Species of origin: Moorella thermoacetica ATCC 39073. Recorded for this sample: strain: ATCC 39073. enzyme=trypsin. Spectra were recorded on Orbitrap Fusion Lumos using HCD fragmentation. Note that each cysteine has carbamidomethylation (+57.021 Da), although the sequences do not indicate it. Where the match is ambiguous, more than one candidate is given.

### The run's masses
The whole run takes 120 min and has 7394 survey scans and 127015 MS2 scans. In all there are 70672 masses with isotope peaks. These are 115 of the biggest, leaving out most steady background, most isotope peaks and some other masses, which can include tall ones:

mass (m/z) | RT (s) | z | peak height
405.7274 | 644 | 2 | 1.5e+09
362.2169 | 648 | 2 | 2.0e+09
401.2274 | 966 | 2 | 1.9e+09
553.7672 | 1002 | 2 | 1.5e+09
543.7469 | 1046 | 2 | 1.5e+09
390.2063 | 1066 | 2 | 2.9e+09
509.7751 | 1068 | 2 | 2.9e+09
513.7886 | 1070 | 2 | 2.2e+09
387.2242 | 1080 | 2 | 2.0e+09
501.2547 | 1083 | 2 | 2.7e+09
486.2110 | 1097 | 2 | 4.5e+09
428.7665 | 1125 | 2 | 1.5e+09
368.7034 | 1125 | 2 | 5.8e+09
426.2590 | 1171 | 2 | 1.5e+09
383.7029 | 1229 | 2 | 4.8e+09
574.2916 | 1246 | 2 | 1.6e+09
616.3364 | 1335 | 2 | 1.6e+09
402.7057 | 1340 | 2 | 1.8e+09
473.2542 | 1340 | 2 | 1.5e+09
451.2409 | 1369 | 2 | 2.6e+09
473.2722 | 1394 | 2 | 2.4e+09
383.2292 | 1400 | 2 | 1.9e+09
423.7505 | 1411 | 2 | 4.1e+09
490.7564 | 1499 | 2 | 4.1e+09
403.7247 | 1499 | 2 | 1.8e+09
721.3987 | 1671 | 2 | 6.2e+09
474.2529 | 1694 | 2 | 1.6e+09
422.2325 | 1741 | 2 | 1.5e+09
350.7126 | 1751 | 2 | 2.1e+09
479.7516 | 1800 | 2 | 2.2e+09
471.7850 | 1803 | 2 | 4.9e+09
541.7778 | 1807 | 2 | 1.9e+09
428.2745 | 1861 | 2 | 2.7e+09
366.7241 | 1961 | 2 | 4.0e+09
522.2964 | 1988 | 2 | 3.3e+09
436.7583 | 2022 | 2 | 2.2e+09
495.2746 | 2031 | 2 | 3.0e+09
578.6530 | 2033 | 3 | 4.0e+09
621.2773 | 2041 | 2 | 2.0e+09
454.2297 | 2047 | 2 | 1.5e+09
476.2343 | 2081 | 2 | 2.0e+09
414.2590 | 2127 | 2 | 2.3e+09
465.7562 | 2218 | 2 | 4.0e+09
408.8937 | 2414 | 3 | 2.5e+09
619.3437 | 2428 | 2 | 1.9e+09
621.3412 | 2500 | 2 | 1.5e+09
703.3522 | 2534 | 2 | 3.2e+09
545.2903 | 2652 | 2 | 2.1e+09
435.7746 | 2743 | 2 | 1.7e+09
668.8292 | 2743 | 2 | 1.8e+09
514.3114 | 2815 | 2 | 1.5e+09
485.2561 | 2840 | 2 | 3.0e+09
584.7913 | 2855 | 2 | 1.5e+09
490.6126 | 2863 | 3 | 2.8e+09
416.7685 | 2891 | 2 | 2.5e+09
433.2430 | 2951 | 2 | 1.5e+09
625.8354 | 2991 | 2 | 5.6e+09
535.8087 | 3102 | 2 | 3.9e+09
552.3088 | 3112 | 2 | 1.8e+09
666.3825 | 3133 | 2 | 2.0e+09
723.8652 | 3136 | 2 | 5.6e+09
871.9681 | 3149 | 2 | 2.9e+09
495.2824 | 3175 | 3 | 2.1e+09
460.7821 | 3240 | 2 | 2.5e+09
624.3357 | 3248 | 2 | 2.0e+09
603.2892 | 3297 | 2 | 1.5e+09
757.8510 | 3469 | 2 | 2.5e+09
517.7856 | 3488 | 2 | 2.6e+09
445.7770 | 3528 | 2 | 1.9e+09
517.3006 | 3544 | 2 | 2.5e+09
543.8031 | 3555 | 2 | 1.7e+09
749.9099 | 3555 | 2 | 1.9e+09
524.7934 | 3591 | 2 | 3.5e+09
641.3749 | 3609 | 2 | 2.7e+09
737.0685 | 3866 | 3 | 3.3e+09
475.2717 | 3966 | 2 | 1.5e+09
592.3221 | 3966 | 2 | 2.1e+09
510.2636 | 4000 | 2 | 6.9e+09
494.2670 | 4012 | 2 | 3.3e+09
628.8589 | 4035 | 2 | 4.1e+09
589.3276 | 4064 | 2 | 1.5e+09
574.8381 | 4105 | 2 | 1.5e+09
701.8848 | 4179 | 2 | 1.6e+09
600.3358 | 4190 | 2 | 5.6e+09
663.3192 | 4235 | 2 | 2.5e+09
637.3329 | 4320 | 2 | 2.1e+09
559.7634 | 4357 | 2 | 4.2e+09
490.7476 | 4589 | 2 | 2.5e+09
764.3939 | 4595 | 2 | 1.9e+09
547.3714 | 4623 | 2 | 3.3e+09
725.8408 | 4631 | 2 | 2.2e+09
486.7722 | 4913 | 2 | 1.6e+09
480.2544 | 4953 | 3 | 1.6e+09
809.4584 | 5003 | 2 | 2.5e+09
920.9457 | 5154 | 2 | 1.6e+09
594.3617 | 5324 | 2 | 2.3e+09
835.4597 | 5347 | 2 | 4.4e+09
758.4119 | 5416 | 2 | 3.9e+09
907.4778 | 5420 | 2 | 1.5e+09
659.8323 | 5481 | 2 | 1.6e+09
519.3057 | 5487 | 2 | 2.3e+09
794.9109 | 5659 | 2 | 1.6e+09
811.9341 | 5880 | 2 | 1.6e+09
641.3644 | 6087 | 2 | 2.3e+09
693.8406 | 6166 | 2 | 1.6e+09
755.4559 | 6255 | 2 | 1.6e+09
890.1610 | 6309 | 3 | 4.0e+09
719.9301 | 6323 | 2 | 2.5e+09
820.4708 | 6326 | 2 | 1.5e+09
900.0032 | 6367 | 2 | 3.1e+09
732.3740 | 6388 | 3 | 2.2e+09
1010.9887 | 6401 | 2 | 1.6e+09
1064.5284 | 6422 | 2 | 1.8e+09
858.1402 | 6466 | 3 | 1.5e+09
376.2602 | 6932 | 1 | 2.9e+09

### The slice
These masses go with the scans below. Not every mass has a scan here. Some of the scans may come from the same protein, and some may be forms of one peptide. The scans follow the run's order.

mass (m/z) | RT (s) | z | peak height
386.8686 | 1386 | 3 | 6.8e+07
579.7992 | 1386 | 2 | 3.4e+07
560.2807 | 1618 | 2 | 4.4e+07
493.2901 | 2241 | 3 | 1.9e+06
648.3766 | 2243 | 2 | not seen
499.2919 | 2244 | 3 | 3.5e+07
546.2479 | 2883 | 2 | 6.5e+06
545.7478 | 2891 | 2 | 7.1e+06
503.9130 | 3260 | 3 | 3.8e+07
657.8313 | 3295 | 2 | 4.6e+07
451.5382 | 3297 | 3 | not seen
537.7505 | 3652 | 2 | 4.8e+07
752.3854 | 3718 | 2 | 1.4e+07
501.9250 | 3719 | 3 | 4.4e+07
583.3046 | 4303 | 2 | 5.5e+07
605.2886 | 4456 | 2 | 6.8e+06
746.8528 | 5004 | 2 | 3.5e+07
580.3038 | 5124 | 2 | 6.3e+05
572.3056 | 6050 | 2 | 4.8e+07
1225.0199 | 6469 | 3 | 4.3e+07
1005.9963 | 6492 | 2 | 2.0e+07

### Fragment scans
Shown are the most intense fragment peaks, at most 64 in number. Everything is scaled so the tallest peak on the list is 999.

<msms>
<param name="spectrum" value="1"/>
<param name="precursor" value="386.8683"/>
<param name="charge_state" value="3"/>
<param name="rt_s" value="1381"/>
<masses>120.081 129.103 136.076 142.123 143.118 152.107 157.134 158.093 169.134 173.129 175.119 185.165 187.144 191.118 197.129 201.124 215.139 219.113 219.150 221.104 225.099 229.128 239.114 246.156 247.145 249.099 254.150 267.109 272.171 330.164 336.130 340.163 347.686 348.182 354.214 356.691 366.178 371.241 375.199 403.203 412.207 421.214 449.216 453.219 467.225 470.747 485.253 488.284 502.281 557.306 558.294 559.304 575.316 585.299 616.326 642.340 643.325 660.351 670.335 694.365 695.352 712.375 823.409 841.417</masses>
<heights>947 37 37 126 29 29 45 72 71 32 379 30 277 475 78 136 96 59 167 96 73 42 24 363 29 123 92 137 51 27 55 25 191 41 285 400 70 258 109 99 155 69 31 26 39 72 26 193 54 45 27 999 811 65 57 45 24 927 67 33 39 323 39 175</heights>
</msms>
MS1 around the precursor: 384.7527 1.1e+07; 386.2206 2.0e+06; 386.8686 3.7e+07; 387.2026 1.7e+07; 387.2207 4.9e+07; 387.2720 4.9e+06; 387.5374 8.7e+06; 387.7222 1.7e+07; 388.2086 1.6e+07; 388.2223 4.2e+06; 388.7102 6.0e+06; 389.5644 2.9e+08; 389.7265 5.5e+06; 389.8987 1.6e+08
Possible peptides:
* AFVEHSLEAR: 99%
Protein: Histidine--tRNA ligase (hisS, Q2RHW0)
Peak annotations:
| m/z | ion |
|---|---|
| 120.081 | imm. F |
| 158.093 | y1-NH3 |
| 173.129 | int. SL-CO |
| 175.119 | y1 |
| 191.118 | a2 |
| 201.124 | int. SL |
| 219.113 | b2 |
| 219.150 | int. FV-CO |
| 225.099 | int. HS |
| 229.128 | y2-NH3 |
| 239.114 | int. EH-CO |
| 246.156 | y2 |
| 247.145 | int. FV |
| 249.099 | int. EH-H2O |
| 267.109 | int. EH |
| 330.164 | int. SLE |
| 347.686 | y6-H2O++ |
| 356.691 | y6++ |
| 366.178 | int. VEH |
| 375.199 | y3 |
| 412.207 | y7-H2O++ |
| 421.214 | y7++ |
| 467.225 | int. EHSL |
| 470.747 | y8++ |
| 488.284 | y4 |
| 557.306 | y5-H2O |
| 558.294 | y5-NH3 |
| 575.316 | y5 |
| 694.365 | y6-H2O |
| 695.352 | y6-NH3 |
| 712.375 | y6 |
| 823.409 | y7-H2O |
| 841.417 | y7 |
Likely also present: ITGMPVR [z=2] - b2 215.139, y3 371.241, b4 403.203, y4 502.281, y5 559.304, y6 660.351

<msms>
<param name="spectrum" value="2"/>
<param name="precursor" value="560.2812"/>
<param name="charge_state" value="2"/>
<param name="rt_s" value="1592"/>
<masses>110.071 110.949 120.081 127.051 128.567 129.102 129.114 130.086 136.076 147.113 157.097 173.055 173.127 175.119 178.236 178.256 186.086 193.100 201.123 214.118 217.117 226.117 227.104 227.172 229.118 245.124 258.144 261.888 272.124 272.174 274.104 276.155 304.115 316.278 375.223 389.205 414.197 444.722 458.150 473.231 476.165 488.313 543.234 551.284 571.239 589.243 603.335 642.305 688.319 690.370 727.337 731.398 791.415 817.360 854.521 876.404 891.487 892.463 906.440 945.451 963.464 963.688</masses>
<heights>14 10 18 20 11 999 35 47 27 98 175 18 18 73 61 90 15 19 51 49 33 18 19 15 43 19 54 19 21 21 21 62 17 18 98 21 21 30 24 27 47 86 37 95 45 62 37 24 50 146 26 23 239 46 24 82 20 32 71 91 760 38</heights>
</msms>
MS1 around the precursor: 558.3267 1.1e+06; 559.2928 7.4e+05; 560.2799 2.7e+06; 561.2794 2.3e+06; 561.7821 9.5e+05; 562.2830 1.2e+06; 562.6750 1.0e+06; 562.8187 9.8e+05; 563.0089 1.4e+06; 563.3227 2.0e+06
Possible peptides:
* GVGDTSDIVEK: 99%
Protein: Histidine--tRNA ligase (hisS, Q2RHW0)
Peak annotations:
| m/z | ion |
|---|---|
| 129.102 | a2 |
| 130.086 | y1-NH3 |
| 147.113 | y1 |
| 157.097 | b2 |
| 173.055 | int. GD |
| 201.123 | int. DI-CO |
| 214.118 | b3 |
| 229.118 | int. DI |
| 258.144 | y2-H2O |
| 272.124 | int. VGD |
| 274.104 | int. GDT |
| 276.155 | y2 |
| 304.115 | int. DTS |
| 375.223 | y3 |
| 444.722 | y8-H2O++ |
| 473.231 | y9-H2O++ |
| 488.313 | y4 |
| 603.335 | y5 |
| 690.370 | y6 |
| 791.415 | y7 |
| 906.440 | y8 |
| 945.451 | y9-H2O |
| 963.464 | y9 |

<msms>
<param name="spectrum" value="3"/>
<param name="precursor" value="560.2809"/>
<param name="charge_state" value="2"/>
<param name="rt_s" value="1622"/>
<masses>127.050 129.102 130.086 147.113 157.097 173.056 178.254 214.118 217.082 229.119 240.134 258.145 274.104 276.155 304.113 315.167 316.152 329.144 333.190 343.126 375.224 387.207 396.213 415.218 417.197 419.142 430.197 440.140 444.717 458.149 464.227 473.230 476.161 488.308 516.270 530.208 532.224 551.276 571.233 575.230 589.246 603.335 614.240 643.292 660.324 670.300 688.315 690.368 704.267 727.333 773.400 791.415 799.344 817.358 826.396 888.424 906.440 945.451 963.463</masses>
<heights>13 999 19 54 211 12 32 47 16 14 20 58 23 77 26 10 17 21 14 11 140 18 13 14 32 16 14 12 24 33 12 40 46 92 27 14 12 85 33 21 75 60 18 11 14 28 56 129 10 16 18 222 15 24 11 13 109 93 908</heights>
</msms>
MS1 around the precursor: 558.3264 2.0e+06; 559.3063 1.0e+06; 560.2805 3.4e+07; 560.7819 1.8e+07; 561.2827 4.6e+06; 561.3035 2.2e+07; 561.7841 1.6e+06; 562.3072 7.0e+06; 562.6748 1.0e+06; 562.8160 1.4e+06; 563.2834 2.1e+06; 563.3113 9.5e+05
The same precursor as scan 2 and at about the same time. Recurring here: that scan's y2, y3, y4, y5, y6, y7, y8 and y9.
Possible peptides:
* GVGDTSDIVEK: 99%
Protein: Histidine--tRNA ligase (hisS, Q2RHW0)
Peak annotations:
| m/z | ion |
|---|---|
| 129.102 | a2 |
| 130.086 | y1-NH3 |
| 147.113 | y1 |
| 157.097 | b2 |
| 173.056 | int. GD |
| 214.118 | b3 |
| 217.082 | int. DT |
| 229.119 | int. DI |
| 258.145 | y2-H2O |
| 274.104 | int. GDT |
| 276.155 | y2 |
| 304.113 | int. DTS |
| 316.152 | int. SDI |
| 329.144 | b4 |
| 375.224 | y3 |
| 387.207 | y7-H2O++ |
| 396.213 | y7++ |
| 415.218 | int. SDIV |
| 417.197 | int. TSDI |
| 419.142 | int. DTSD |
| 430.197 | b5 |
| 444.717 | y8-H2O++ |
| 473.230 | y9-H2O++ |
| 488.308 | y4 |
| 551.276 | precursor-H2O++ |
| 603.335 | y5 |
| 614.240 | b7-H2O |
| 690.368 | y6 |
| 727.333 | b8-H2O |
| 773.400 | y7-H2O |
| 791.415 | y7 |
| 826.396 | b9-H2O |
| 888.424 | y8-H2O |
| 906.440 | y8 |
| 945.451 | y9-H2O |
| 963.463 | y9 |

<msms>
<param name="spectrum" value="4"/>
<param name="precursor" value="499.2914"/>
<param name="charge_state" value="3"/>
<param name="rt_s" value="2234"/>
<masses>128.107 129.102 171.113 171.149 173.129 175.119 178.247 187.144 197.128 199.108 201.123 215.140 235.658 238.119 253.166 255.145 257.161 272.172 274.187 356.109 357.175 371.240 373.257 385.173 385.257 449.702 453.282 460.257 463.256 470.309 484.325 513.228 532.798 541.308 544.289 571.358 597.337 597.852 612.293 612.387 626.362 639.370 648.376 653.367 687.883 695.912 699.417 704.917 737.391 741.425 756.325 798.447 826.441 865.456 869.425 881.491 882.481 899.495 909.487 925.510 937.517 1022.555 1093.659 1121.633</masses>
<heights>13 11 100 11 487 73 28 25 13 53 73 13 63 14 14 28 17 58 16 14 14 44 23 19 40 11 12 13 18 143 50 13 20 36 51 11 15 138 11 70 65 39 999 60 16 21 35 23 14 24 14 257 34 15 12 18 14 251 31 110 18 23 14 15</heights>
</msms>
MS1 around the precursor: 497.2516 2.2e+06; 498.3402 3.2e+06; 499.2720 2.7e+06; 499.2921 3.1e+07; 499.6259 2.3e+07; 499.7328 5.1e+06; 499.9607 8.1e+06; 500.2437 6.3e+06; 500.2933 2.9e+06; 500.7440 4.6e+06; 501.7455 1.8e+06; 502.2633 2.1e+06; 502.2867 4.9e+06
Possible peptides:
* SLTLRPEGTAPVVR: 99%
Protein: Histidine--tRNA ligase (hisS, Q2RHW0)
Peak annotations:
| m/z | ion |
|---|---|
| 173.129 | a2 |
| 175.119 | y1 |
| 187.144 | int. LT-CO |
| 197.128 | int. PV |
| 201.123 | b2 |
| 215.140 | int. LT |
| 235.658 | y4++ |
| 257.161 | y2-NH3 |
| 274.187 | y2 |
| 371.240 | int. TLR |
| 373.257 | y3 |
| 385.173 | int. PEGT |
| 453.282 | y4-NH3 |
| 463.256 | y9++ |
| 470.309 | y4 |
| 484.325 | int. LTLR |
| 532.798 | y10-NH3++ |
| 541.308 | y10++ |
| 571.358 | b5 |
| 597.852 | y11++ |
| 639.370 | y12-H2O++ |
| 648.376 | y12++ |
| 695.912 | y13-H2O++ |
| 699.417 | y7 |
| 704.917 | y13++ |
| 925.510 | y9 |
| 937.517 | b9-H2O |

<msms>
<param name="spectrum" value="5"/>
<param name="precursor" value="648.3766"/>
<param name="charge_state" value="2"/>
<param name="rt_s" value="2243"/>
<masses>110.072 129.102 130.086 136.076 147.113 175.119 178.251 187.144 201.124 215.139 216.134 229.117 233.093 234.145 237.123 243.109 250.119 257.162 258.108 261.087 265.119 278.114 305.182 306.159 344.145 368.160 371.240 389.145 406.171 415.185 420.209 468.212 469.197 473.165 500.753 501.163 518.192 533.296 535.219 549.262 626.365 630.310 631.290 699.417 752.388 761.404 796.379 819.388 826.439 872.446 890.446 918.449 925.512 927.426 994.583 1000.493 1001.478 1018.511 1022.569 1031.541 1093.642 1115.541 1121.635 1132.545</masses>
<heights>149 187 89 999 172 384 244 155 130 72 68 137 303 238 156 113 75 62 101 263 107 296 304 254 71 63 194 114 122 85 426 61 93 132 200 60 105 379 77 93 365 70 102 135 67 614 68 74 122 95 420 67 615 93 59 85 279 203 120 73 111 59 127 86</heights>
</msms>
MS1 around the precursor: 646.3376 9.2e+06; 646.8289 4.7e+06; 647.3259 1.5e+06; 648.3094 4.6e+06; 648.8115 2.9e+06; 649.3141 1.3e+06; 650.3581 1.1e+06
Compared with scan 4, the neutral mass is about 200.11 Da lighter. Shared peaks include scan 4's y1, y7 and y9. Moved by the same mass: scan 4's b5 to 371.240 (b3 here).
Possible peptides:
* TLRPEGTAPVVR: 99%
Protein: Histidine--tRNA ligase (hisS, Q2RHW0)
Peak annotations:
| m/z | ion |
|---|---|
| 175.119 | y1 |
| 187.144 | a2 |
| 215.139 | b2 |
| 257.162 | y2-NH3 |
| 371.240 | b3 |
| 699.417 | y7 |
| 826.439 | b8 |
| 925.512 | y9 |
| 1022.569 | b10 |
| 1093.642 | a11 |
| 1121.635 | b11 |

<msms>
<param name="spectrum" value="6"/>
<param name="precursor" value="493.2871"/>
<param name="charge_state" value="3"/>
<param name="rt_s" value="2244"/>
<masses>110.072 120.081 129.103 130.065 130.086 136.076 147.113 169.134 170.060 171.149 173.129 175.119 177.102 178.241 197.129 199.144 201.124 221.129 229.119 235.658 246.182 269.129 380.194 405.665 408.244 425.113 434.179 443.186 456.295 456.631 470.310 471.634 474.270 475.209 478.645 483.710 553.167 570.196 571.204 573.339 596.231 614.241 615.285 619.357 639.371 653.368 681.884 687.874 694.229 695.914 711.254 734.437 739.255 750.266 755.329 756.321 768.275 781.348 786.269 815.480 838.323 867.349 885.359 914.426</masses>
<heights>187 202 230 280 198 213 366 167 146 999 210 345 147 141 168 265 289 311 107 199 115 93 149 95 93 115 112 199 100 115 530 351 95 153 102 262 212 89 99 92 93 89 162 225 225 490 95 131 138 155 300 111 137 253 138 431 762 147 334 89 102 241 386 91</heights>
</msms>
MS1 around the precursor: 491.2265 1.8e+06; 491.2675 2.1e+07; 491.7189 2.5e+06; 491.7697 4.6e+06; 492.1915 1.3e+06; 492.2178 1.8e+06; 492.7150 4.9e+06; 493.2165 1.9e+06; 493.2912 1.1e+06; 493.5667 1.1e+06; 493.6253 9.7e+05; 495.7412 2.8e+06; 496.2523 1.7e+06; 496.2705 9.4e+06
Possible peptides:
* SLTLRPEGT[Dehydrated]APVVR: 10%
* SLT[Dehydrated]LRPEGTAPVVR: 10%
* SLTLRPE[Dehydrated]GTAPVVR: 5%
Protein: Histidine--tRNA ligase (hisS, Q2RHW0), if the peptide is right
Peak annotations for the leading candidate:
| m/z | ion |
|---|---|
| 173.129 | a2 |
| 175.119 | y1 |
| 201.124 | b2 |
| 235.658 | y4++ |
| 470.310 | y4 |
| 639.371 | y12++ |
| 695.914 | y13++ |

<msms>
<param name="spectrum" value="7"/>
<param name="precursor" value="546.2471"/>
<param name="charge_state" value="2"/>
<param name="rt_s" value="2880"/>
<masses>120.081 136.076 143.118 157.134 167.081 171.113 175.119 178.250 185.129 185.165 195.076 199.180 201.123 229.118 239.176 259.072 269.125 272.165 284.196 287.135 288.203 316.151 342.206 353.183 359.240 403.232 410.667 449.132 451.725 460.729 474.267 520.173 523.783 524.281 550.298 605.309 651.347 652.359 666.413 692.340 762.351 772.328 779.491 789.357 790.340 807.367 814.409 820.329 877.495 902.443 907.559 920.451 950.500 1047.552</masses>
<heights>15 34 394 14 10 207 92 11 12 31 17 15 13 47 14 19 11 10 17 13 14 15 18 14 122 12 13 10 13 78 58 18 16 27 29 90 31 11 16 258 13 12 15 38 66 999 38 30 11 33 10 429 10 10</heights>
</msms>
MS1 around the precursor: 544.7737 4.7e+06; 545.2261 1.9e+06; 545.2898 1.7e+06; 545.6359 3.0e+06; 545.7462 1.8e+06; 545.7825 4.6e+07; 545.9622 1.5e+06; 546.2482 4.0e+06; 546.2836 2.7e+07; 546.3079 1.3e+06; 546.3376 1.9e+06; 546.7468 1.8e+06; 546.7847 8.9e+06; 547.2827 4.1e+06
Possible peptides:
* EM[Oxidation]YTFIDR with an M+1 precursor: 75%
Protein: Histidine--tRNA ligase (hisS, Q2RHW0), if the peptide is right
Peak annotations:
| m/z | ion |
|---|---|
| 120.081 | imm. F |
| 136.076 | imm. Y |
| 175.119 | y1 |
| 259.072 | b2-H2O |
| 403.232 | y3 |
| 550.298 | y4 |
| 651.347 | y5 |
| 814.409 | y6 |

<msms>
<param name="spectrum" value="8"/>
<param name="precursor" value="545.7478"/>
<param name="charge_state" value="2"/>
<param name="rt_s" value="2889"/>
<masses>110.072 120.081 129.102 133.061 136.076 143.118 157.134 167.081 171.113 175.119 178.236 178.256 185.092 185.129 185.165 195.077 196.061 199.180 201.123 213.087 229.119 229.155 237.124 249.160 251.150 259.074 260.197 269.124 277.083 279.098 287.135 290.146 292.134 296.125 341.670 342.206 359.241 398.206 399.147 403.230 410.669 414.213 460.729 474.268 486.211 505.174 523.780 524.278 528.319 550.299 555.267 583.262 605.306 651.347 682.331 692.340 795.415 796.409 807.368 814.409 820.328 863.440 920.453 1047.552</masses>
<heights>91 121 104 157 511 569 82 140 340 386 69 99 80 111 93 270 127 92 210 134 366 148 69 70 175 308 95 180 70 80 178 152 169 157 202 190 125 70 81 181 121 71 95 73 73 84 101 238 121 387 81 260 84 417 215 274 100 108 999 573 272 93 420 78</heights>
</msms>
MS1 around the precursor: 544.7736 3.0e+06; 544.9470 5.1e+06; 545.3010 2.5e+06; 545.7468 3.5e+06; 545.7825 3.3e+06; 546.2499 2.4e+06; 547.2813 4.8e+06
Possible peptides:
* EM[Oxidation]YTFIDR: 99%
Protein: Histidine--tRNA ligase (hisS, Q2RHW0)
Peak annotations:
| m/z | ion |
|---|---|
| 120.081 | imm. F |
| 136.076 | imm. Y |
| 175.119 | y1 |
| 213.087 | b2-CH4SO |
| 259.074 | b2-H2O |
| 277.083 | b2 |
| 290.146 | y2 |
| 403.230 | y3 |
| 550.299 | y4 |
| 651.347 | y5 |
| 814.409 | y6 |

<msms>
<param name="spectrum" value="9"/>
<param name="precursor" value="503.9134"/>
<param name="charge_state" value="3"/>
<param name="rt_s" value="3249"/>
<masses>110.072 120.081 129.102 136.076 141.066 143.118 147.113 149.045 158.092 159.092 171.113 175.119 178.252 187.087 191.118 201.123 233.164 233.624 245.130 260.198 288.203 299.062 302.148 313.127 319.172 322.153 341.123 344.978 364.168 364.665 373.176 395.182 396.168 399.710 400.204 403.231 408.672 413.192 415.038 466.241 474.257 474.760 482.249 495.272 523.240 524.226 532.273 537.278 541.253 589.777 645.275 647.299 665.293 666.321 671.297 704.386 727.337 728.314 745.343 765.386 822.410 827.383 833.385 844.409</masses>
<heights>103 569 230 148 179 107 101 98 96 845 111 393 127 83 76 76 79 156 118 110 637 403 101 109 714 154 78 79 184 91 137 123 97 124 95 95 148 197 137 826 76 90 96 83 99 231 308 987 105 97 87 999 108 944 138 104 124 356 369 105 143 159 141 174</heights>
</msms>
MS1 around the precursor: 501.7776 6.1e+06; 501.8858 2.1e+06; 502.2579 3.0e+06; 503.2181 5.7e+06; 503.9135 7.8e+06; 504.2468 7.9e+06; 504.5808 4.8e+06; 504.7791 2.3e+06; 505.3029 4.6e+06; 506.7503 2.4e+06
Possible peptides:
* QFHQFGVEAFGSR: 99%
Protein: Histidine--tRNA ligase (hisS, Q2RHW0)
Peak annotations:
| m/z | ion |
|---|---|
| 110.072 | imm. H |
| 120.081 | imm. F |
| 158.092 | y1-NH3 |
| 175.119 | y1 |
| 233.624 | y4++ |
| 302.148 | y3-NH3 |
| 319.172 | y3 |
| 364.168 | b6-H2O++ |
| 364.665 | b6-NH3++ |
| 373.176 | b6++ |
| 395.182 | b3-H2O |
| 396.168 | b3-NH3 |
| 413.192 | b3 |
| 466.241 | y4 |
| 523.240 | b4-H2O |
| 524.226 | b4-NH3 |
| 537.278 | y5 |
| 541.253 | b4 |
| 666.321 | y6 |
| 671.297 | b5-NH3 |
| 727.337 | b6-H2O |
| 728.314 | b6-NH3 |
| 745.343 | b6 |
| 765.386 | y7 |
| 822.410 | y8 |
| 827.383 | b7-NH3 |
| 844.409 | b7 |
Likely also present: DGWDEDLR [z=2] - y2 288.203, y3 403.231, y4 532.273, y5 647.299, y6 833.385

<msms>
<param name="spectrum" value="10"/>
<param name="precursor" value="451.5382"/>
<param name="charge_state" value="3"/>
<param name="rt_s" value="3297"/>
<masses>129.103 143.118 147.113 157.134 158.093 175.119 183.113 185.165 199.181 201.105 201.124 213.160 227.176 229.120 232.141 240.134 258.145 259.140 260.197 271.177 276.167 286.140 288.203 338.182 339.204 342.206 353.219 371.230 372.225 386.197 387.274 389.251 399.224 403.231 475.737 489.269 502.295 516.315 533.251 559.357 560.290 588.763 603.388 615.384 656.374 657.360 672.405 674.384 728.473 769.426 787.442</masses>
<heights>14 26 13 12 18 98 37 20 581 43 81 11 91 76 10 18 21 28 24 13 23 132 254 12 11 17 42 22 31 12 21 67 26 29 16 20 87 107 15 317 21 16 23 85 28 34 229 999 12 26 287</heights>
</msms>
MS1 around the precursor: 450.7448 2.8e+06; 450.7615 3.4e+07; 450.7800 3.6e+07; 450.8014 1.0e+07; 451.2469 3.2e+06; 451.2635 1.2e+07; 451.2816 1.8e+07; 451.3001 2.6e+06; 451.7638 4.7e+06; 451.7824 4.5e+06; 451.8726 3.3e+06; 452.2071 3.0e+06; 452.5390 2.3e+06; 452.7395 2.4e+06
Possible peptides: no confident match

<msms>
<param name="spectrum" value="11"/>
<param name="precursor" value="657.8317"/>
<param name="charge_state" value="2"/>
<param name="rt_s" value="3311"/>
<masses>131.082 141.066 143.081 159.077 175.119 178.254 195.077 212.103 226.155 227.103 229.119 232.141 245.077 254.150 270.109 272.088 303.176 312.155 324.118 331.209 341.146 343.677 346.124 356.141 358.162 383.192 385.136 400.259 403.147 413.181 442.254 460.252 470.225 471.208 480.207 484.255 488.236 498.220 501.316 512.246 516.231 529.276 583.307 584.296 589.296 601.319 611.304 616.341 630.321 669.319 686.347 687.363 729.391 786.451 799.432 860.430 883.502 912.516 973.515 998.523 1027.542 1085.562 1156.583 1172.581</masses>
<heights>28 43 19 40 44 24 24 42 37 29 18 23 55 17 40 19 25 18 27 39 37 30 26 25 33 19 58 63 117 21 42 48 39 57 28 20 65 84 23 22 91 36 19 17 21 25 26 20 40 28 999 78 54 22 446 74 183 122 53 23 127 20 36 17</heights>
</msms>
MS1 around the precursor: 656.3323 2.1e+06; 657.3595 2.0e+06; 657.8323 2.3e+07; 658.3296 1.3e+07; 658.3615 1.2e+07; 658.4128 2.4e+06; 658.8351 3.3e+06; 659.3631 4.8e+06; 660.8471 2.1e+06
Possible peptides:
* GTEDILPEEVGR: 99%
Protein: Histidine--tRNA ligase (hisS, Q2RHW0)
Peak annotations:
| m/z | ion |
|---|---|
| 131.082 | a2 |
| 141.066 | b2-H2O |
| 159.077 | b2 |
| 175.119 | y1 |
| 227.103 | int. PE |
| 229.119 | int. DI |
| 232.141 | y2 |
| 245.077 | int. ED |
| 270.109 | b3-H2O |
| 331.209 | y3 |
| 343.677 | y6++ |
| 346.124 | int. TED |
| 358.162 | int. EDI |
| 385.136 | b4-H2O |
| 403.147 | b4 |
| 460.252 | y4 |
| 488.236 | a5 |
| 498.220 | b5-H2O |
| 516.231 | b5 |
| 589.296 | y5 |
| 611.304 | b6-H2O |
| 669.319 | y6-NH3 |
| 686.347 | y6 |
| 799.432 | y7 |
| 912.516 | y8 |
| 1027.542 | y9 |
| 1156.583 | y10 |

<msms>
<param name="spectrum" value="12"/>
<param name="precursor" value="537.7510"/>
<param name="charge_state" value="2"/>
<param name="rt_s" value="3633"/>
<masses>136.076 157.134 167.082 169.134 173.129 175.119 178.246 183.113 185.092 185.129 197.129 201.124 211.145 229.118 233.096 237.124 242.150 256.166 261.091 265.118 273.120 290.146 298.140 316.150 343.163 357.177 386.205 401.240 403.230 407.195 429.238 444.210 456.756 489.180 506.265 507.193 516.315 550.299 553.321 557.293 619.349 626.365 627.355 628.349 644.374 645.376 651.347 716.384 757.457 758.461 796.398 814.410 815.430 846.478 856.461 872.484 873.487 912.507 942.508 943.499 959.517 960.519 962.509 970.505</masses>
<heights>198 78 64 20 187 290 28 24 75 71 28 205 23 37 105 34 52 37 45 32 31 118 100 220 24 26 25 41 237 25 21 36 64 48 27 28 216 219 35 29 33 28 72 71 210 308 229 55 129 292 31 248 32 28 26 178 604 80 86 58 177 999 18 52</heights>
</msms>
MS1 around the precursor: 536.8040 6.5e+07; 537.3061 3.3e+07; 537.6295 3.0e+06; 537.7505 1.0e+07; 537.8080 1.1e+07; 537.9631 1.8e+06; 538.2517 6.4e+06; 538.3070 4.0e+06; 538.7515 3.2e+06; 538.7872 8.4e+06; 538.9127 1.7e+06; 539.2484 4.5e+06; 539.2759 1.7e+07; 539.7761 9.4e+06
Against scan 8, the neutral mass is about 15.99 Da lighter. The peaks in common include that scan's y1, y2, y3, y4, y5 and y6. Shifted by that mass: that scan's b2 to 261.091.
Possible peptides:
* EMYTFIDR: 99%
Protein: Histidine--tRNA ligase (hisS, Q2RHW0)
Peak annotations:
| m/z | ion |
|---|---|
| 136.076 | imm. Y |
| 175.119 | y1 |
| 233.096 | a2 |
| 261.091 | b2 |
| 273.120 | y2-NH3 |
| 290.146 | y2 |
| 386.205 | y3-NH3 |
| 403.230 | y3 |
| 507.193 | b4-H2O |
| 550.299 | y4 |
| 651.347 | y5 |
| 796.398 | y6-H2O |
| 814.410 | y6 |
Likely also present: ISDLQILDR [z=2] - b2 201.124, b3 316.150, b4 429.238, y4 516.315, b5 557.293, y5 644.374, y6 757.457, y7 872.484, y8 959.517

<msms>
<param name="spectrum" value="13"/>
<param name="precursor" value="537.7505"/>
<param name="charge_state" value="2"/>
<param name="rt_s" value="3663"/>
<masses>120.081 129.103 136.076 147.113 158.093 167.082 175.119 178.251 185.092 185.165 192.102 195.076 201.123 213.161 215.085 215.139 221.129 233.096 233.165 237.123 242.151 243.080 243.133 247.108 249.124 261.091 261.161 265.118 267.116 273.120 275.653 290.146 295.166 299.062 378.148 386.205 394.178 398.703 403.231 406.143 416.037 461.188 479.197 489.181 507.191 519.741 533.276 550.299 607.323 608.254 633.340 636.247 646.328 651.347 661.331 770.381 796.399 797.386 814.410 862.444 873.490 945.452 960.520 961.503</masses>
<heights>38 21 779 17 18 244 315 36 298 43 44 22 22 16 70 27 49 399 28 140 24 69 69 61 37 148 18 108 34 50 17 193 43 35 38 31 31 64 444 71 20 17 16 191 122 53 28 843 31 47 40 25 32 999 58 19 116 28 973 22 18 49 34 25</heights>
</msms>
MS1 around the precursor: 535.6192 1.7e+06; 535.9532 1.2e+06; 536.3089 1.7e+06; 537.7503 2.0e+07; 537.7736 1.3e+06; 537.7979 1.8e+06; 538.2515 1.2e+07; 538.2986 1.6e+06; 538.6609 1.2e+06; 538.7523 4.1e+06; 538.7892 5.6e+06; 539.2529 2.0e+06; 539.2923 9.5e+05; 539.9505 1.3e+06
Same precursor as scan 12. Shared peaks include scan 12's b2, y1, y2, y3, y4, y5 and y6.
Possible peptides:
* EMYTFIDR: 99%
Protein: Histidine--tRNA ligase (hisS, Q2RHW0)
Peak annotations:
| m/z | ion |
|---|---|
| 120.081 | imm. F |
| 136.076 | imm. Y |
| 158.093 | y1-NH3 |
| 175.119 | y1 |
| 221.129 | int. TF-CO |
| 233.096 | a2 |
| 233.165 | int. FI-CO |
| 237.123 | int. YT-CO |
| 243.080 | b2-H2O |
| 247.108 | int. YT-H2O |
| 249.124 | int. TF |
| 261.091 | b2 |
| 261.161 | int. FI |
| 265.118 | int. YT |
| 273.120 | y2-NH3 |
| 275.653 | y4++ |
| 290.146 | y2 |
| 386.205 | y3-NH3 |
| 398.703 | y6-H2O++ |
| 403.231 | y3 |
| 406.143 | b3-H2O |
| 507.191 | b4-H2O |
| 533.276 | y4-NH3 |
| 550.299 | y4 |
| 633.340 | y5-H2O |
| 651.347 | y5 |
| 796.399 | y6-H2O |
| 797.386 | y6-NH3 |
| 814.410 | y6 |
| 945.452 | y7 |

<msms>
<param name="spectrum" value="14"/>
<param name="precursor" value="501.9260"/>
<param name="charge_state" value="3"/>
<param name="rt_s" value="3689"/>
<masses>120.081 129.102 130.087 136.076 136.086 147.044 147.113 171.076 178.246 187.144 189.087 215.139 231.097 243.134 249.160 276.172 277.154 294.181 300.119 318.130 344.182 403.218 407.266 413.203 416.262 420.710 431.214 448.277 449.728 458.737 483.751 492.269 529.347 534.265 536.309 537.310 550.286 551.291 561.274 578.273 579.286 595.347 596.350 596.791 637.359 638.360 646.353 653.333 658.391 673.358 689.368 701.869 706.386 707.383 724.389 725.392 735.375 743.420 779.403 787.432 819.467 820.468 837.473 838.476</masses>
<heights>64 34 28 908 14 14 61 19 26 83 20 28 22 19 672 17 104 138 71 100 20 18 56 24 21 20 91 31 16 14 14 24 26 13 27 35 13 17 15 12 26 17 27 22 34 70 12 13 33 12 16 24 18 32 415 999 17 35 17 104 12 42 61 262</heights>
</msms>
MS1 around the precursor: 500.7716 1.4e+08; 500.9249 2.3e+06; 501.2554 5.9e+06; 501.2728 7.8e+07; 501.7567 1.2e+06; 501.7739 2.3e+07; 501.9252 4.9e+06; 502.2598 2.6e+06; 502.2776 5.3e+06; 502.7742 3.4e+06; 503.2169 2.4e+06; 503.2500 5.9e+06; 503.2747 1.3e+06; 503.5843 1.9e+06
Possible peptides:
* TPIFEHTELFNR: 90%
Protein: Histidine--tRNA ligase (hisS, Q2RHW0)
Peak annotations:
| m/z | ion |
|---|---|
| 120.081 | imm. F |
| 294.181 | b3-H2O |
| 449.728 | y7-H2O++ |
| 458.737 | y7++ |
| 596.791 | y9++ |
| 653.333 | y10++ |
| 701.869 | y11++ |
| 779.403 | y6 |
Likely also present: TLEELAGIR [z=2] - b2 215.139, b3 344.182, y4 416.262, y5 529.347, y6 658.391, y7 787.432

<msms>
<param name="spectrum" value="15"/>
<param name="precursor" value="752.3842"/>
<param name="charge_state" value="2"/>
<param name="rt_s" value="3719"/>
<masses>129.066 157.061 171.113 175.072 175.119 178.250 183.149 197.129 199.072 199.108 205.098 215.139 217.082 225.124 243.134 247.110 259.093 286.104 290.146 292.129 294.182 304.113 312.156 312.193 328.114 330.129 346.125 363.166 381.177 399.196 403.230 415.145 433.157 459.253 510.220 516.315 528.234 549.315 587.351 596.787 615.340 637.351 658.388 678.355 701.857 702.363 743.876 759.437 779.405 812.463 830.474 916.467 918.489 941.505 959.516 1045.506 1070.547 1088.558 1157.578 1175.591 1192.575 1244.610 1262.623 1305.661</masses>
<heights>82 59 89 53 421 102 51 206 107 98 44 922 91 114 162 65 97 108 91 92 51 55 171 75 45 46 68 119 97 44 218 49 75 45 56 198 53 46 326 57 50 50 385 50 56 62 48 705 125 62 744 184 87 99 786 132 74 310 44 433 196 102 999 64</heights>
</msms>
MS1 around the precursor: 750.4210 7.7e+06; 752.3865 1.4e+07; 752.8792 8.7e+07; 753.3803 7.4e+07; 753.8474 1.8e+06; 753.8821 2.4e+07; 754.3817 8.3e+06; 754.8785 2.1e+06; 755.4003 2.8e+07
Same neutral mass as scan 14, at another charge and at about the same time. The peaks in common include that scan's y6, y9++ and y11++.
Possible peptides:
* TPIFEHTELFNR: 99%
Protein: Histidine--tRNA ligase (hisS, Q2RHW0)
Peak annotations:
| m/z | ion |
|---|---|
| 171.113 | a2 |
| 175.119 | y1 |
| 199.108 | b2 |
| 294.182 | b3-H2O |
| 312.193 | b3 |
| 549.315 | y4 |
| 596.787 | y9++ |
| 678.355 | y5 |
| 701.857 | y11++ |
| 702.363 | y11++ 13C |
| 743.876 | precursor-NH3++ |
| 779.405 | y6 |
| 916.467 | y7 |
| 1045.506 | y8 |
| 1192.575 | y9 |
| 1305.661 | y10 |
Likely also present: EISSEEATAAIIDR [z=2] - b2 243.134, y2 290.146, y3 403.230, y4 516.315, y5 587.351, y6 658.388, y7 759.437, y8 830.474, y9 959.516, y10 1088.558, y11 1175.591, y12 1262.623

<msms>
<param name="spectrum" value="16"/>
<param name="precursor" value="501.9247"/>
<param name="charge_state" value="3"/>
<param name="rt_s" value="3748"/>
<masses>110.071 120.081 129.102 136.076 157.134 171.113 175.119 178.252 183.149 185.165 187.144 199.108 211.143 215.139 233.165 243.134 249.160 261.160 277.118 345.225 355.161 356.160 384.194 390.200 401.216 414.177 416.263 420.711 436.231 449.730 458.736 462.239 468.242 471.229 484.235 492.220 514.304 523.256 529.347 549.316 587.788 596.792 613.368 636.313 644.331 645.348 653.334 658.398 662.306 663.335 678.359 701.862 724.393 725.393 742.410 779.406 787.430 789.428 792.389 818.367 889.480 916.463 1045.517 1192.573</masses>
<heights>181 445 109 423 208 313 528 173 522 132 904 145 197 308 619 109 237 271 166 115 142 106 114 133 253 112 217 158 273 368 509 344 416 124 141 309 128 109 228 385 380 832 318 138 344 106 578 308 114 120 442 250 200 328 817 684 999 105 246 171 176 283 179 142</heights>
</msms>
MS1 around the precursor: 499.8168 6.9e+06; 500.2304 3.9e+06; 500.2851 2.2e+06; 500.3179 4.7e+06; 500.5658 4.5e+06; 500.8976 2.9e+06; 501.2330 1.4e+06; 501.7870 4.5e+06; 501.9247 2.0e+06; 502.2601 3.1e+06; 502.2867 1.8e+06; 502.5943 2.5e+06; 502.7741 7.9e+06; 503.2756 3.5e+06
The same neutral mass as scan 15, at another charge and at about the same time. The peaks in common include that scan's y4, y5, y6, y7, y8, y9, y9++ and y11++.
Possible peptides:
* TPIFEHTELFNR: 99%
Protein: Histidine--tRNA ligase (hisS, Q2RHW0)
Peak annotations:
| m/z | ion |
|---|---|
| 110.071 | imm. H |
| 120.081 | imm. F |
| 171.113 | a2 |
| 175.119 | y1 |
| 199.108 | b2 |
| 390.200 | int. IFE |
| 414.177 | int. FEH |
| 436.231 | y3 |
| 449.730 | y7-H2O++ |
| 458.736 | y7++ |
| 468.242 | y11+++ |
| 523.256 | y8++ |
| 549.316 | y4 |
| 587.788 | y9-H2O++ |
| 596.792 | y9++ |
| 644.331 | y10-H2O++ |
| 653.334 | y10++ |
| 678.359 | y5 |
| 701.862 | y11++ |
| 779.406 | y6 |
| 916.463 | y7 |
| 1045.517 | y8 |
| 1192.573 | y9 |
Likely also present: TLEELAGIR [z=2] - b2 215.139, y3 345.225, y4 416.263, y5 529.347, y7 787.430

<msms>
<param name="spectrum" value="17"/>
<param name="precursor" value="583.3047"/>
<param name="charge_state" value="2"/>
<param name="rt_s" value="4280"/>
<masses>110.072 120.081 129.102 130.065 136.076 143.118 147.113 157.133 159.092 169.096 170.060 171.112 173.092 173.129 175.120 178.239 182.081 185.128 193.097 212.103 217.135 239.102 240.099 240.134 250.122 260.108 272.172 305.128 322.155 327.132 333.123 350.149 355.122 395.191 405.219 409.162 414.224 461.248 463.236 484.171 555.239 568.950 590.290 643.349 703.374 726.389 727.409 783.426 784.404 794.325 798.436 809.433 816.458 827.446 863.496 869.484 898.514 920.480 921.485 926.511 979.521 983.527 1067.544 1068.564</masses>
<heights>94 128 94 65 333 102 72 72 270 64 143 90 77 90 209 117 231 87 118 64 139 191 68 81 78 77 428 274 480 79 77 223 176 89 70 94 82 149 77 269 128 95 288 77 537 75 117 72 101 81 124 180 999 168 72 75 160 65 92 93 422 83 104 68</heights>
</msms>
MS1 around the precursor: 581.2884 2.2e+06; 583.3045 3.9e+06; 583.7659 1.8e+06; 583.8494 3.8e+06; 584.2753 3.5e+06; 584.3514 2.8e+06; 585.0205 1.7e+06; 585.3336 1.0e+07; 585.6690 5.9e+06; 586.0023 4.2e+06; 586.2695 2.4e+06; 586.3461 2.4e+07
Possible peptides:
* WYLLENTAR: 99%
Protein: Histidine--tRNA ligase (hisS, Q2RHW0)
Peak annotations:
| m/z | ion |
|---|---|
| 136.076 | imm. Y |
| 159.092 | imm. W |
| 173.092 | int. TA |
| 175.120 | y1 |
| 322.155 | a2 |
| 350.149 | b2 |
| 461.248 | y4 |
| 463.236 | b3 |
| 590.290 | y5 |
| 703.374 | y6 |
| 816.458 | y7 |
| 979.521 | y8 |

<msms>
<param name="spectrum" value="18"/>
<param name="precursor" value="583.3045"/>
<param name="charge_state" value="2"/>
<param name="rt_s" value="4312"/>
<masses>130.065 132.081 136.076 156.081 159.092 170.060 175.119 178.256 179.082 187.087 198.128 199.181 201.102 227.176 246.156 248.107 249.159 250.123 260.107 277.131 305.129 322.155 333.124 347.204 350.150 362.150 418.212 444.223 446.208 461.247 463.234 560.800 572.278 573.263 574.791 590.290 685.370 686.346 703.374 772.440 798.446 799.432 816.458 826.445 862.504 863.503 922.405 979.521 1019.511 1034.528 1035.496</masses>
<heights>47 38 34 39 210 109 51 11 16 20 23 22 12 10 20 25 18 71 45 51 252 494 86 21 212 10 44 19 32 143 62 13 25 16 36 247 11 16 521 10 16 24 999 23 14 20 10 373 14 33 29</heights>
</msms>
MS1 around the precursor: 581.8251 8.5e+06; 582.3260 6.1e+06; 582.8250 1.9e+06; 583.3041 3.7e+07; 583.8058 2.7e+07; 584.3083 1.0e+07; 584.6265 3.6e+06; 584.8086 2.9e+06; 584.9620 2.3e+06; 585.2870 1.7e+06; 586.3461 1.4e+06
The same precursor as scan 17. Recurring here: that scan's b2, b3, y1, y4, y5, y6, y7 and y8.
Possible peptides:
* WYLLENTAR: 99%
Protein: Histidine--tRNA ligase (hisS, Q2RHW0)
Peak annotations:
| m/z | ion |
|---|---|
| 136.076 | imm. Y |
| 159.092 | imm. W |
| 175.119 | y1 |
| 199.181 | int. LL-CO |
| 227.176 | int. LL |
| 246.156 | y2 |
| 322.155 | a2 |
| 347.204 | y3 |
| 350.150 | b2 |
| 444.223 | y4-NH3 |
| 461.247 | y4 |
| 463.234 | b3 |
| 572.278 | y5-H2O |
| 573.263 | y5-NH3 |
| 574.791 | precursor-NH3++ |
| 590.290 | y5 |
| 686.346 | y6-NH3 |
| 703.374 | y6 |
| 798.446 | y7-H2O |
| 799.432 | y7-NH3 |
| 816.458 | y7 |
| 979.521 | y8 |

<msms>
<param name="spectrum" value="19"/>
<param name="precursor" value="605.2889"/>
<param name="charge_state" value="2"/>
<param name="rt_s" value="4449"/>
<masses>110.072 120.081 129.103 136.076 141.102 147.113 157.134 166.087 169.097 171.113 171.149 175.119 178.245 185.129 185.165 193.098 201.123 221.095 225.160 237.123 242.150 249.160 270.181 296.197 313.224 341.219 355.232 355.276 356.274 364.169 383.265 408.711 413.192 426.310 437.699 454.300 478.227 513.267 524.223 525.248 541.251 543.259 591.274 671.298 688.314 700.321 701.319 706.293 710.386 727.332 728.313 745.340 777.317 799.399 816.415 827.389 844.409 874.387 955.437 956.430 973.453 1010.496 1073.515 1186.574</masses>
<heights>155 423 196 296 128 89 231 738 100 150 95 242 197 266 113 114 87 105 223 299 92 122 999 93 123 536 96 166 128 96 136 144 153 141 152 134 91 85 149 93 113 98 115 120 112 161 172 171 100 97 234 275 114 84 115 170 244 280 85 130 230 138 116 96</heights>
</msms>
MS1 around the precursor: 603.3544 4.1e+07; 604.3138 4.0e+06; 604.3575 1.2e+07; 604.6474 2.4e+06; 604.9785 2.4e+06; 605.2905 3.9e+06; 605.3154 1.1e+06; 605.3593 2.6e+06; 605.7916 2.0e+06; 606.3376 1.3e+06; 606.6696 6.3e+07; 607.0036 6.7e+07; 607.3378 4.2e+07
Against scan 9, the neutral mass is about 300.16 Da lighter. The peaks in common include that scan's b3, b4, b6 and b7. Shifted by that mass: scan 9's y4 to 166.087 (y1 here), y5 to 237.123 (y2 here).
Possible peptides:
* QFHQFGVEAF: 99%
Protein: Histidine--tRNA ligase (hisS, Q2RHW0)
Peak annotations:
| m/z | ion |
|---|---|
| 110.072 | imm. H |
| 120.081 | imm. F |
| 166.087 | y1 |
| 237.123 | y2 |
| 364.169 | b6-H2O++ |
| 413.192 | b3 |
| 478.227 | b8-H2O++ |
| 524.223 | b4-NH3 |
| 541.251 | b4 |
| 671.298 | b5-NH3 |
| 688.314 | b5 |
| 727.332 | b6-H2O |
| 728.313 | b6-NH3 |
| 745.340 | b6 |
| 816.415 | a7 |
| 827.389 | b7-NH3 |
| 844.409 | b7 |
| 955.437 | b8-H2O |
| 956.430 | b8-NH3 |
| 973.453 | b8 |

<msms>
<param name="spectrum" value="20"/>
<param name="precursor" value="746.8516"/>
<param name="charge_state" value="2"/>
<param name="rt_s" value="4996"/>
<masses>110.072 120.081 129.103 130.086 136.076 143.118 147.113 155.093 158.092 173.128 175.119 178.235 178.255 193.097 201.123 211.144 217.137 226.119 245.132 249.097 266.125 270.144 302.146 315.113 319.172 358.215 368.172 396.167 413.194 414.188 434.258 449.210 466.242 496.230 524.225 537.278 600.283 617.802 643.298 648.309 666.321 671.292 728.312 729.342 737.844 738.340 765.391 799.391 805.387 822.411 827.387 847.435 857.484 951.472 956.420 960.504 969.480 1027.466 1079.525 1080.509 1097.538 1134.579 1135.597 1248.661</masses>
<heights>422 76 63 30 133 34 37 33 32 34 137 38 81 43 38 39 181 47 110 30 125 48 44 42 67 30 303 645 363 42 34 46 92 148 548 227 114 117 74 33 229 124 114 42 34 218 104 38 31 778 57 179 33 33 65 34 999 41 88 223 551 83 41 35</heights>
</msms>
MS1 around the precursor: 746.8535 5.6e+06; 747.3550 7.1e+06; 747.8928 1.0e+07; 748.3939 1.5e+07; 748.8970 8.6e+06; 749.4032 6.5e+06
Against scan 9, this peptide measures about 17.03 Da lighter. The peaks in common include scan 9's y1, y3, y4, y5, y6, y7 and y8. Shifted by that mass: scan 9's b3 to 396.167, b4 to 524.225, b6 to 728.312, b7 to 827.387.
Possible peptides:
* [Gln->pyro-Glu]-QFHQFGVEAFGSR: 99%
Protein: Histidine--tRNA ligase (hisS, Q2RHW0)
Peak annotations:
| m/z | ion |
|---|---|
| 110.072 | imm. H |
| 120.081 | imm. F |
| 158.092 | y1-NH3 |
| 175.119 | y1 |
| 266.125 | int. HQ |
| 302.146 | y3-NH3 |
| 319.172 | y3 |
| 368.172 | a3 |
| 396.167 | b3 |
| 413.194 | int. FHQ |
| 449.210 | y4-NH3 |
| 466.242 | y4 |
| 496.230 | a4 |
| 524.225 | b4 |
| 537.278 | y5 |
| 617.802 | y11++ |
| 643.298 | a5 |
| 648.309 | y6-H2O |
| 666.321 | y6 |
| 671.292 | b5 |
| 728.312 | b6 |
| 737.844 | precursor-H2O++ |
| 738.340 | precursor-NH3++ |
| 765.391 | y7 |
| 799.391 | a7 |
| 805.387 | y8-NH3 |
| 822.411 | y8 |
| 827.387 | b7 |
| 951.472 | y9-H2O |
| 956.420 | b8 |
| 969.480 | y9 |
| 1027.466 | b9 |
| 1079.525 | y10-H2O |
| 1080.509 | y10-NH3 |
| 1097.538 | y10 |

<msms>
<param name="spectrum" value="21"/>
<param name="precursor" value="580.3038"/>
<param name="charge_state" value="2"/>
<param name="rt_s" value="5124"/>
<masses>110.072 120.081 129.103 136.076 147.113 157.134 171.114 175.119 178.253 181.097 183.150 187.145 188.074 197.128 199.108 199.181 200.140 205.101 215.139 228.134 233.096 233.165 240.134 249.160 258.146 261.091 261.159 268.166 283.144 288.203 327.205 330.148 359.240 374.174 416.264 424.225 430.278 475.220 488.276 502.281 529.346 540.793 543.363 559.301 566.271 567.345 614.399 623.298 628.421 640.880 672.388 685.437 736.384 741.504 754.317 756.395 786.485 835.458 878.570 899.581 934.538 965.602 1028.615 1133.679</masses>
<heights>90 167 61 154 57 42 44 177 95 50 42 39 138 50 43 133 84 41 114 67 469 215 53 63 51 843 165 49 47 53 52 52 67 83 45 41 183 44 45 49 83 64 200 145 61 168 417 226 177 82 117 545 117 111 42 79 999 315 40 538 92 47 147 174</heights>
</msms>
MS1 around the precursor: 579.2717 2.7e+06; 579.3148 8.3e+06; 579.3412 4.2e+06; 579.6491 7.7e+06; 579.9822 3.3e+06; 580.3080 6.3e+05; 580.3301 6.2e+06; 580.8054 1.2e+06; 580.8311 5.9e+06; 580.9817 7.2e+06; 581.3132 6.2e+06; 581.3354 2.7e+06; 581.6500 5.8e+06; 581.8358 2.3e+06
Possible peptides:
* LFYLGPM[Oxidation]FR: 90%
Protein: Histidine--tRNA ligase (hisS, Q2RHW0)
Peak annotations:
| m/z | ion |
|---|---|
| 120.081 | imm. F |
| 136.076 | imm. Y |
| 175.119 | y1 |
| 233.165 | a2 |
| 261.159 | b2 |
| 424.225 | b3 |
| 502.281 | y4-CH4SO |
| 559.301 | y5-CH4SO |
| 566.271 | y4 |
| 623.298 | y5 |
| 672.388 | y6-CH4SO |
| 736.384 | y6 |
Likely also present: MEITAAIAALR [z=2] - b2 261.091, y2 288.203, y3 359.240, b3 374.174, y4 430.278, b4 475.220, y5 543.363, y6 614.399, y7 685.437, y8 786.485, y10 1028.615

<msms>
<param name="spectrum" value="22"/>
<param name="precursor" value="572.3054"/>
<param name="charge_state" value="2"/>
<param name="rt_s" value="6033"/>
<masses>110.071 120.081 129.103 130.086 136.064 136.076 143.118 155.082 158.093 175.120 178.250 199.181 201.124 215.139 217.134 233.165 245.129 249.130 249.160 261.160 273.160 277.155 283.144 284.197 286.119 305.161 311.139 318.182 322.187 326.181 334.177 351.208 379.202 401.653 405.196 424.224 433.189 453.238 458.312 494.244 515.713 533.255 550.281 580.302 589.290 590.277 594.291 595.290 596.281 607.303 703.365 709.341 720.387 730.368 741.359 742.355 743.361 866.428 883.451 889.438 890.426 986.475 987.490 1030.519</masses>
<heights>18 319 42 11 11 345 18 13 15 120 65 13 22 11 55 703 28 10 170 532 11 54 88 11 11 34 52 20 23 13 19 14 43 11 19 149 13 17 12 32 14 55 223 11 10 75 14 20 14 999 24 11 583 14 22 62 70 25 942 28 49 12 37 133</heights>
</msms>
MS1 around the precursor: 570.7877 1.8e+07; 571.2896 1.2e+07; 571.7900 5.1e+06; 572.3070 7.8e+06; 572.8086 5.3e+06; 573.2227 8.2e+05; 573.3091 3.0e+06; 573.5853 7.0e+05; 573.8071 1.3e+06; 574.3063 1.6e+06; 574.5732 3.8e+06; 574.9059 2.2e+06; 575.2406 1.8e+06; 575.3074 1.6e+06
Relative to scan 21, the neutral mass is about 16.00 Da lighter. Recurring here: scan 21's b2, b3 and y1. Moved by the same mass: scan 21's y4 to 550.281, y5 to 607.303, y6 to 720.387.
Possible peptides:
* LFYLGPMFR: 99%
Protein: Histidine--tRNA ligase (hisS, Q2RHW0)
Peak annotations:
| m/z | ion |
|---|---|
| 120.081 | imm. F |
| 136.076 | imm. Y |
| 155.082 | int. GP |
| 158.093 | y1-NH3 |
| 175.120 | y1 |
| 233.165 | a2 |
| 249.160 | int. YL-CO |
| 261.160 | b2 |
| 277.155 | int. YL |
| 283.144 | int. FY-CO |
| 305.161 | y2-NH3 |
| 311.139 | int. FY |
| 322.187 | y2 |
| 334.177 | int. YLG |
| 424.224 | b3 |
| 433.189 | int. GPMF |
| 533.255 | y4-NH3 |
| 550.281 | y4 |
| 590.277 | y5-NH3 |
| 607.303 | y5 |
| 703.365 | y6-NH3 |
| 720.387 | y6 |
| 866.428 | y7-NH3 |
| 883.451 | y7 |
| 1030.519 | y8 |

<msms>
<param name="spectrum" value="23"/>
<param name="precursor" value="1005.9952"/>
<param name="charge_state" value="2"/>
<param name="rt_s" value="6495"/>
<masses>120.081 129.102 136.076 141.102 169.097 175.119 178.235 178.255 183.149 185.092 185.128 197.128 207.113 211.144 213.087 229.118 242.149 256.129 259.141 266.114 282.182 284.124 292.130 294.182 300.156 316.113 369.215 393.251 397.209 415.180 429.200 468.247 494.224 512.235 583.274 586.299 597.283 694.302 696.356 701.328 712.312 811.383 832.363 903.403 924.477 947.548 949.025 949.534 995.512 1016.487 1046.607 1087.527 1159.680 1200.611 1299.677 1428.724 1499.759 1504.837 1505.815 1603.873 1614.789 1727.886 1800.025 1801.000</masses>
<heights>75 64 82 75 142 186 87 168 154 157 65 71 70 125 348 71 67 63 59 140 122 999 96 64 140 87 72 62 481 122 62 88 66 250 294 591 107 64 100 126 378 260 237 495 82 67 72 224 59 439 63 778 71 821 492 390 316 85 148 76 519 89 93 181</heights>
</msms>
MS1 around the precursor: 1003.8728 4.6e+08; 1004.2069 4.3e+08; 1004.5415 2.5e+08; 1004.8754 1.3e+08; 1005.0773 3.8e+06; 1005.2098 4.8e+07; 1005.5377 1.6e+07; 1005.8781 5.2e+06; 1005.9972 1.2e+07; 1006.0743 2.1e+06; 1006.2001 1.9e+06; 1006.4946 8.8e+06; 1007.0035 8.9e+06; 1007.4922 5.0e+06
Possible peptides:
* DPALDAEVIALAMDFYTR: 99%
Protein: Histidine--tRNA ligase (hisS, Q2RHW0)
Peak annotations:
| m/z | ion |
|---|---|
| 120.081 | imm. F |
| 136.076 | imm. Y |
| 141.102 | int. PA-CO |
| 169.097 | int. PA |
| 175.119 | y1 |
| 185.092 | a2 |
| 185.128 | int. AL |
| 213.087 | b2 |
| 229.118 | int. LD |
| 256.129 | a3 |
| 259.141 | y2-NH3 |
| 266.114 | b3-H2O |
| 282.182 | int. PAL |
| 284.124 | b3 |
| 300.156 | int. ALD |
| 316.113 | int. DAE |
| 369.215 | a4 |
| 397.209 | b4 |
| 415.180 | int. DAEV |
| 429.200 | int. LDAE |
| 468.247 | int. PALDA |
| 494.224 | b5-H2O |
| 512.235 | b5 |
| 583.274 | b6 |
| 586.299 | y4 |
| 694.302 | b7-H2O |
| 701.328 | y5 |
| 712.312 | b7 |
| 811.383 | b8 |
| 832.363 | y6 |
| 903.403 | y7 |
| 924.477 | b9 |
| 995.512 | b10 |
| 1016.487 | y8 |
| 1087.527 | y9 |
| 1200.611 | y10 |
| 1299.677 | y11 |
| 1428.724 | y12 |
| 1499.759 | y13 |
| 1614.789 | y14 |
| 1727.886 | y15 |

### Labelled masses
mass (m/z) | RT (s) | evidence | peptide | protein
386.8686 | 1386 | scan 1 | AFVEHSLEAR | hisS
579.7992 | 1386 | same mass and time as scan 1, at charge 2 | AFVEHSLEAR | hisS
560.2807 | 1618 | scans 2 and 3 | GVGDTSDIVEK | hisS
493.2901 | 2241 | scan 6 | SLTLRPEGT[Dehydrated]APVVR (only a guess) | hisS, if the peptide is right
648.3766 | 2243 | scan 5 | TLRPEGTAPVVR | hisS
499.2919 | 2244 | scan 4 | SLTLRPEGTAPVVR | hisS
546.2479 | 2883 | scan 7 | EM[Oxidation]YTFIDR with an M+1 precursor (uncertain) | hisS, if the peptide is right
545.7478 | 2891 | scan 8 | EM[Oxidation]YTFIDR | hisS
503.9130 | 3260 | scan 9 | QFHQFGVEAFGSR | hisS
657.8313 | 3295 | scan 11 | GTEDILPEEVGR | hisS
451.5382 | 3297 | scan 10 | unlabelled | -
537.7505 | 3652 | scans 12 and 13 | EMYTFIDR | hisS
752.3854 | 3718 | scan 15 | TPIFEHTELFNR | hisS
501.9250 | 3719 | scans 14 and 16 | TPIFEHTELFNR | hisS
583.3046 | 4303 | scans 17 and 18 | WYLLENTAR | hisS
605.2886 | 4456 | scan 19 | QFHQFGVEAF | hisS
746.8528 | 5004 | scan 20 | [Gln->pyro-Glu]-QFHQFGVEAFGSR | hisS
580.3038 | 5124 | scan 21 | LFYLGPM[Oxidation]FR | hisS
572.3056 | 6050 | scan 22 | LFYLGPMFR | hisS
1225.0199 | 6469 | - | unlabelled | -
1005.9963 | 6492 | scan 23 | DPALDAEVIALAMDFYTR | hisS

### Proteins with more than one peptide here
- Scans 1, 2, 3, 4, 5, 8, 9, 11, 12, 13, 14, 15, 16, 17, 18, 19, 20, 21, 22 and 23: 12 peptides of Histidine--tRNA ligase (hisS, Q2RHW0). These scans cover residues 8-28, 41-71, 75-98, 104-112 and 123-153 of its 423 residues. Scans 6 and 7 may belong here too.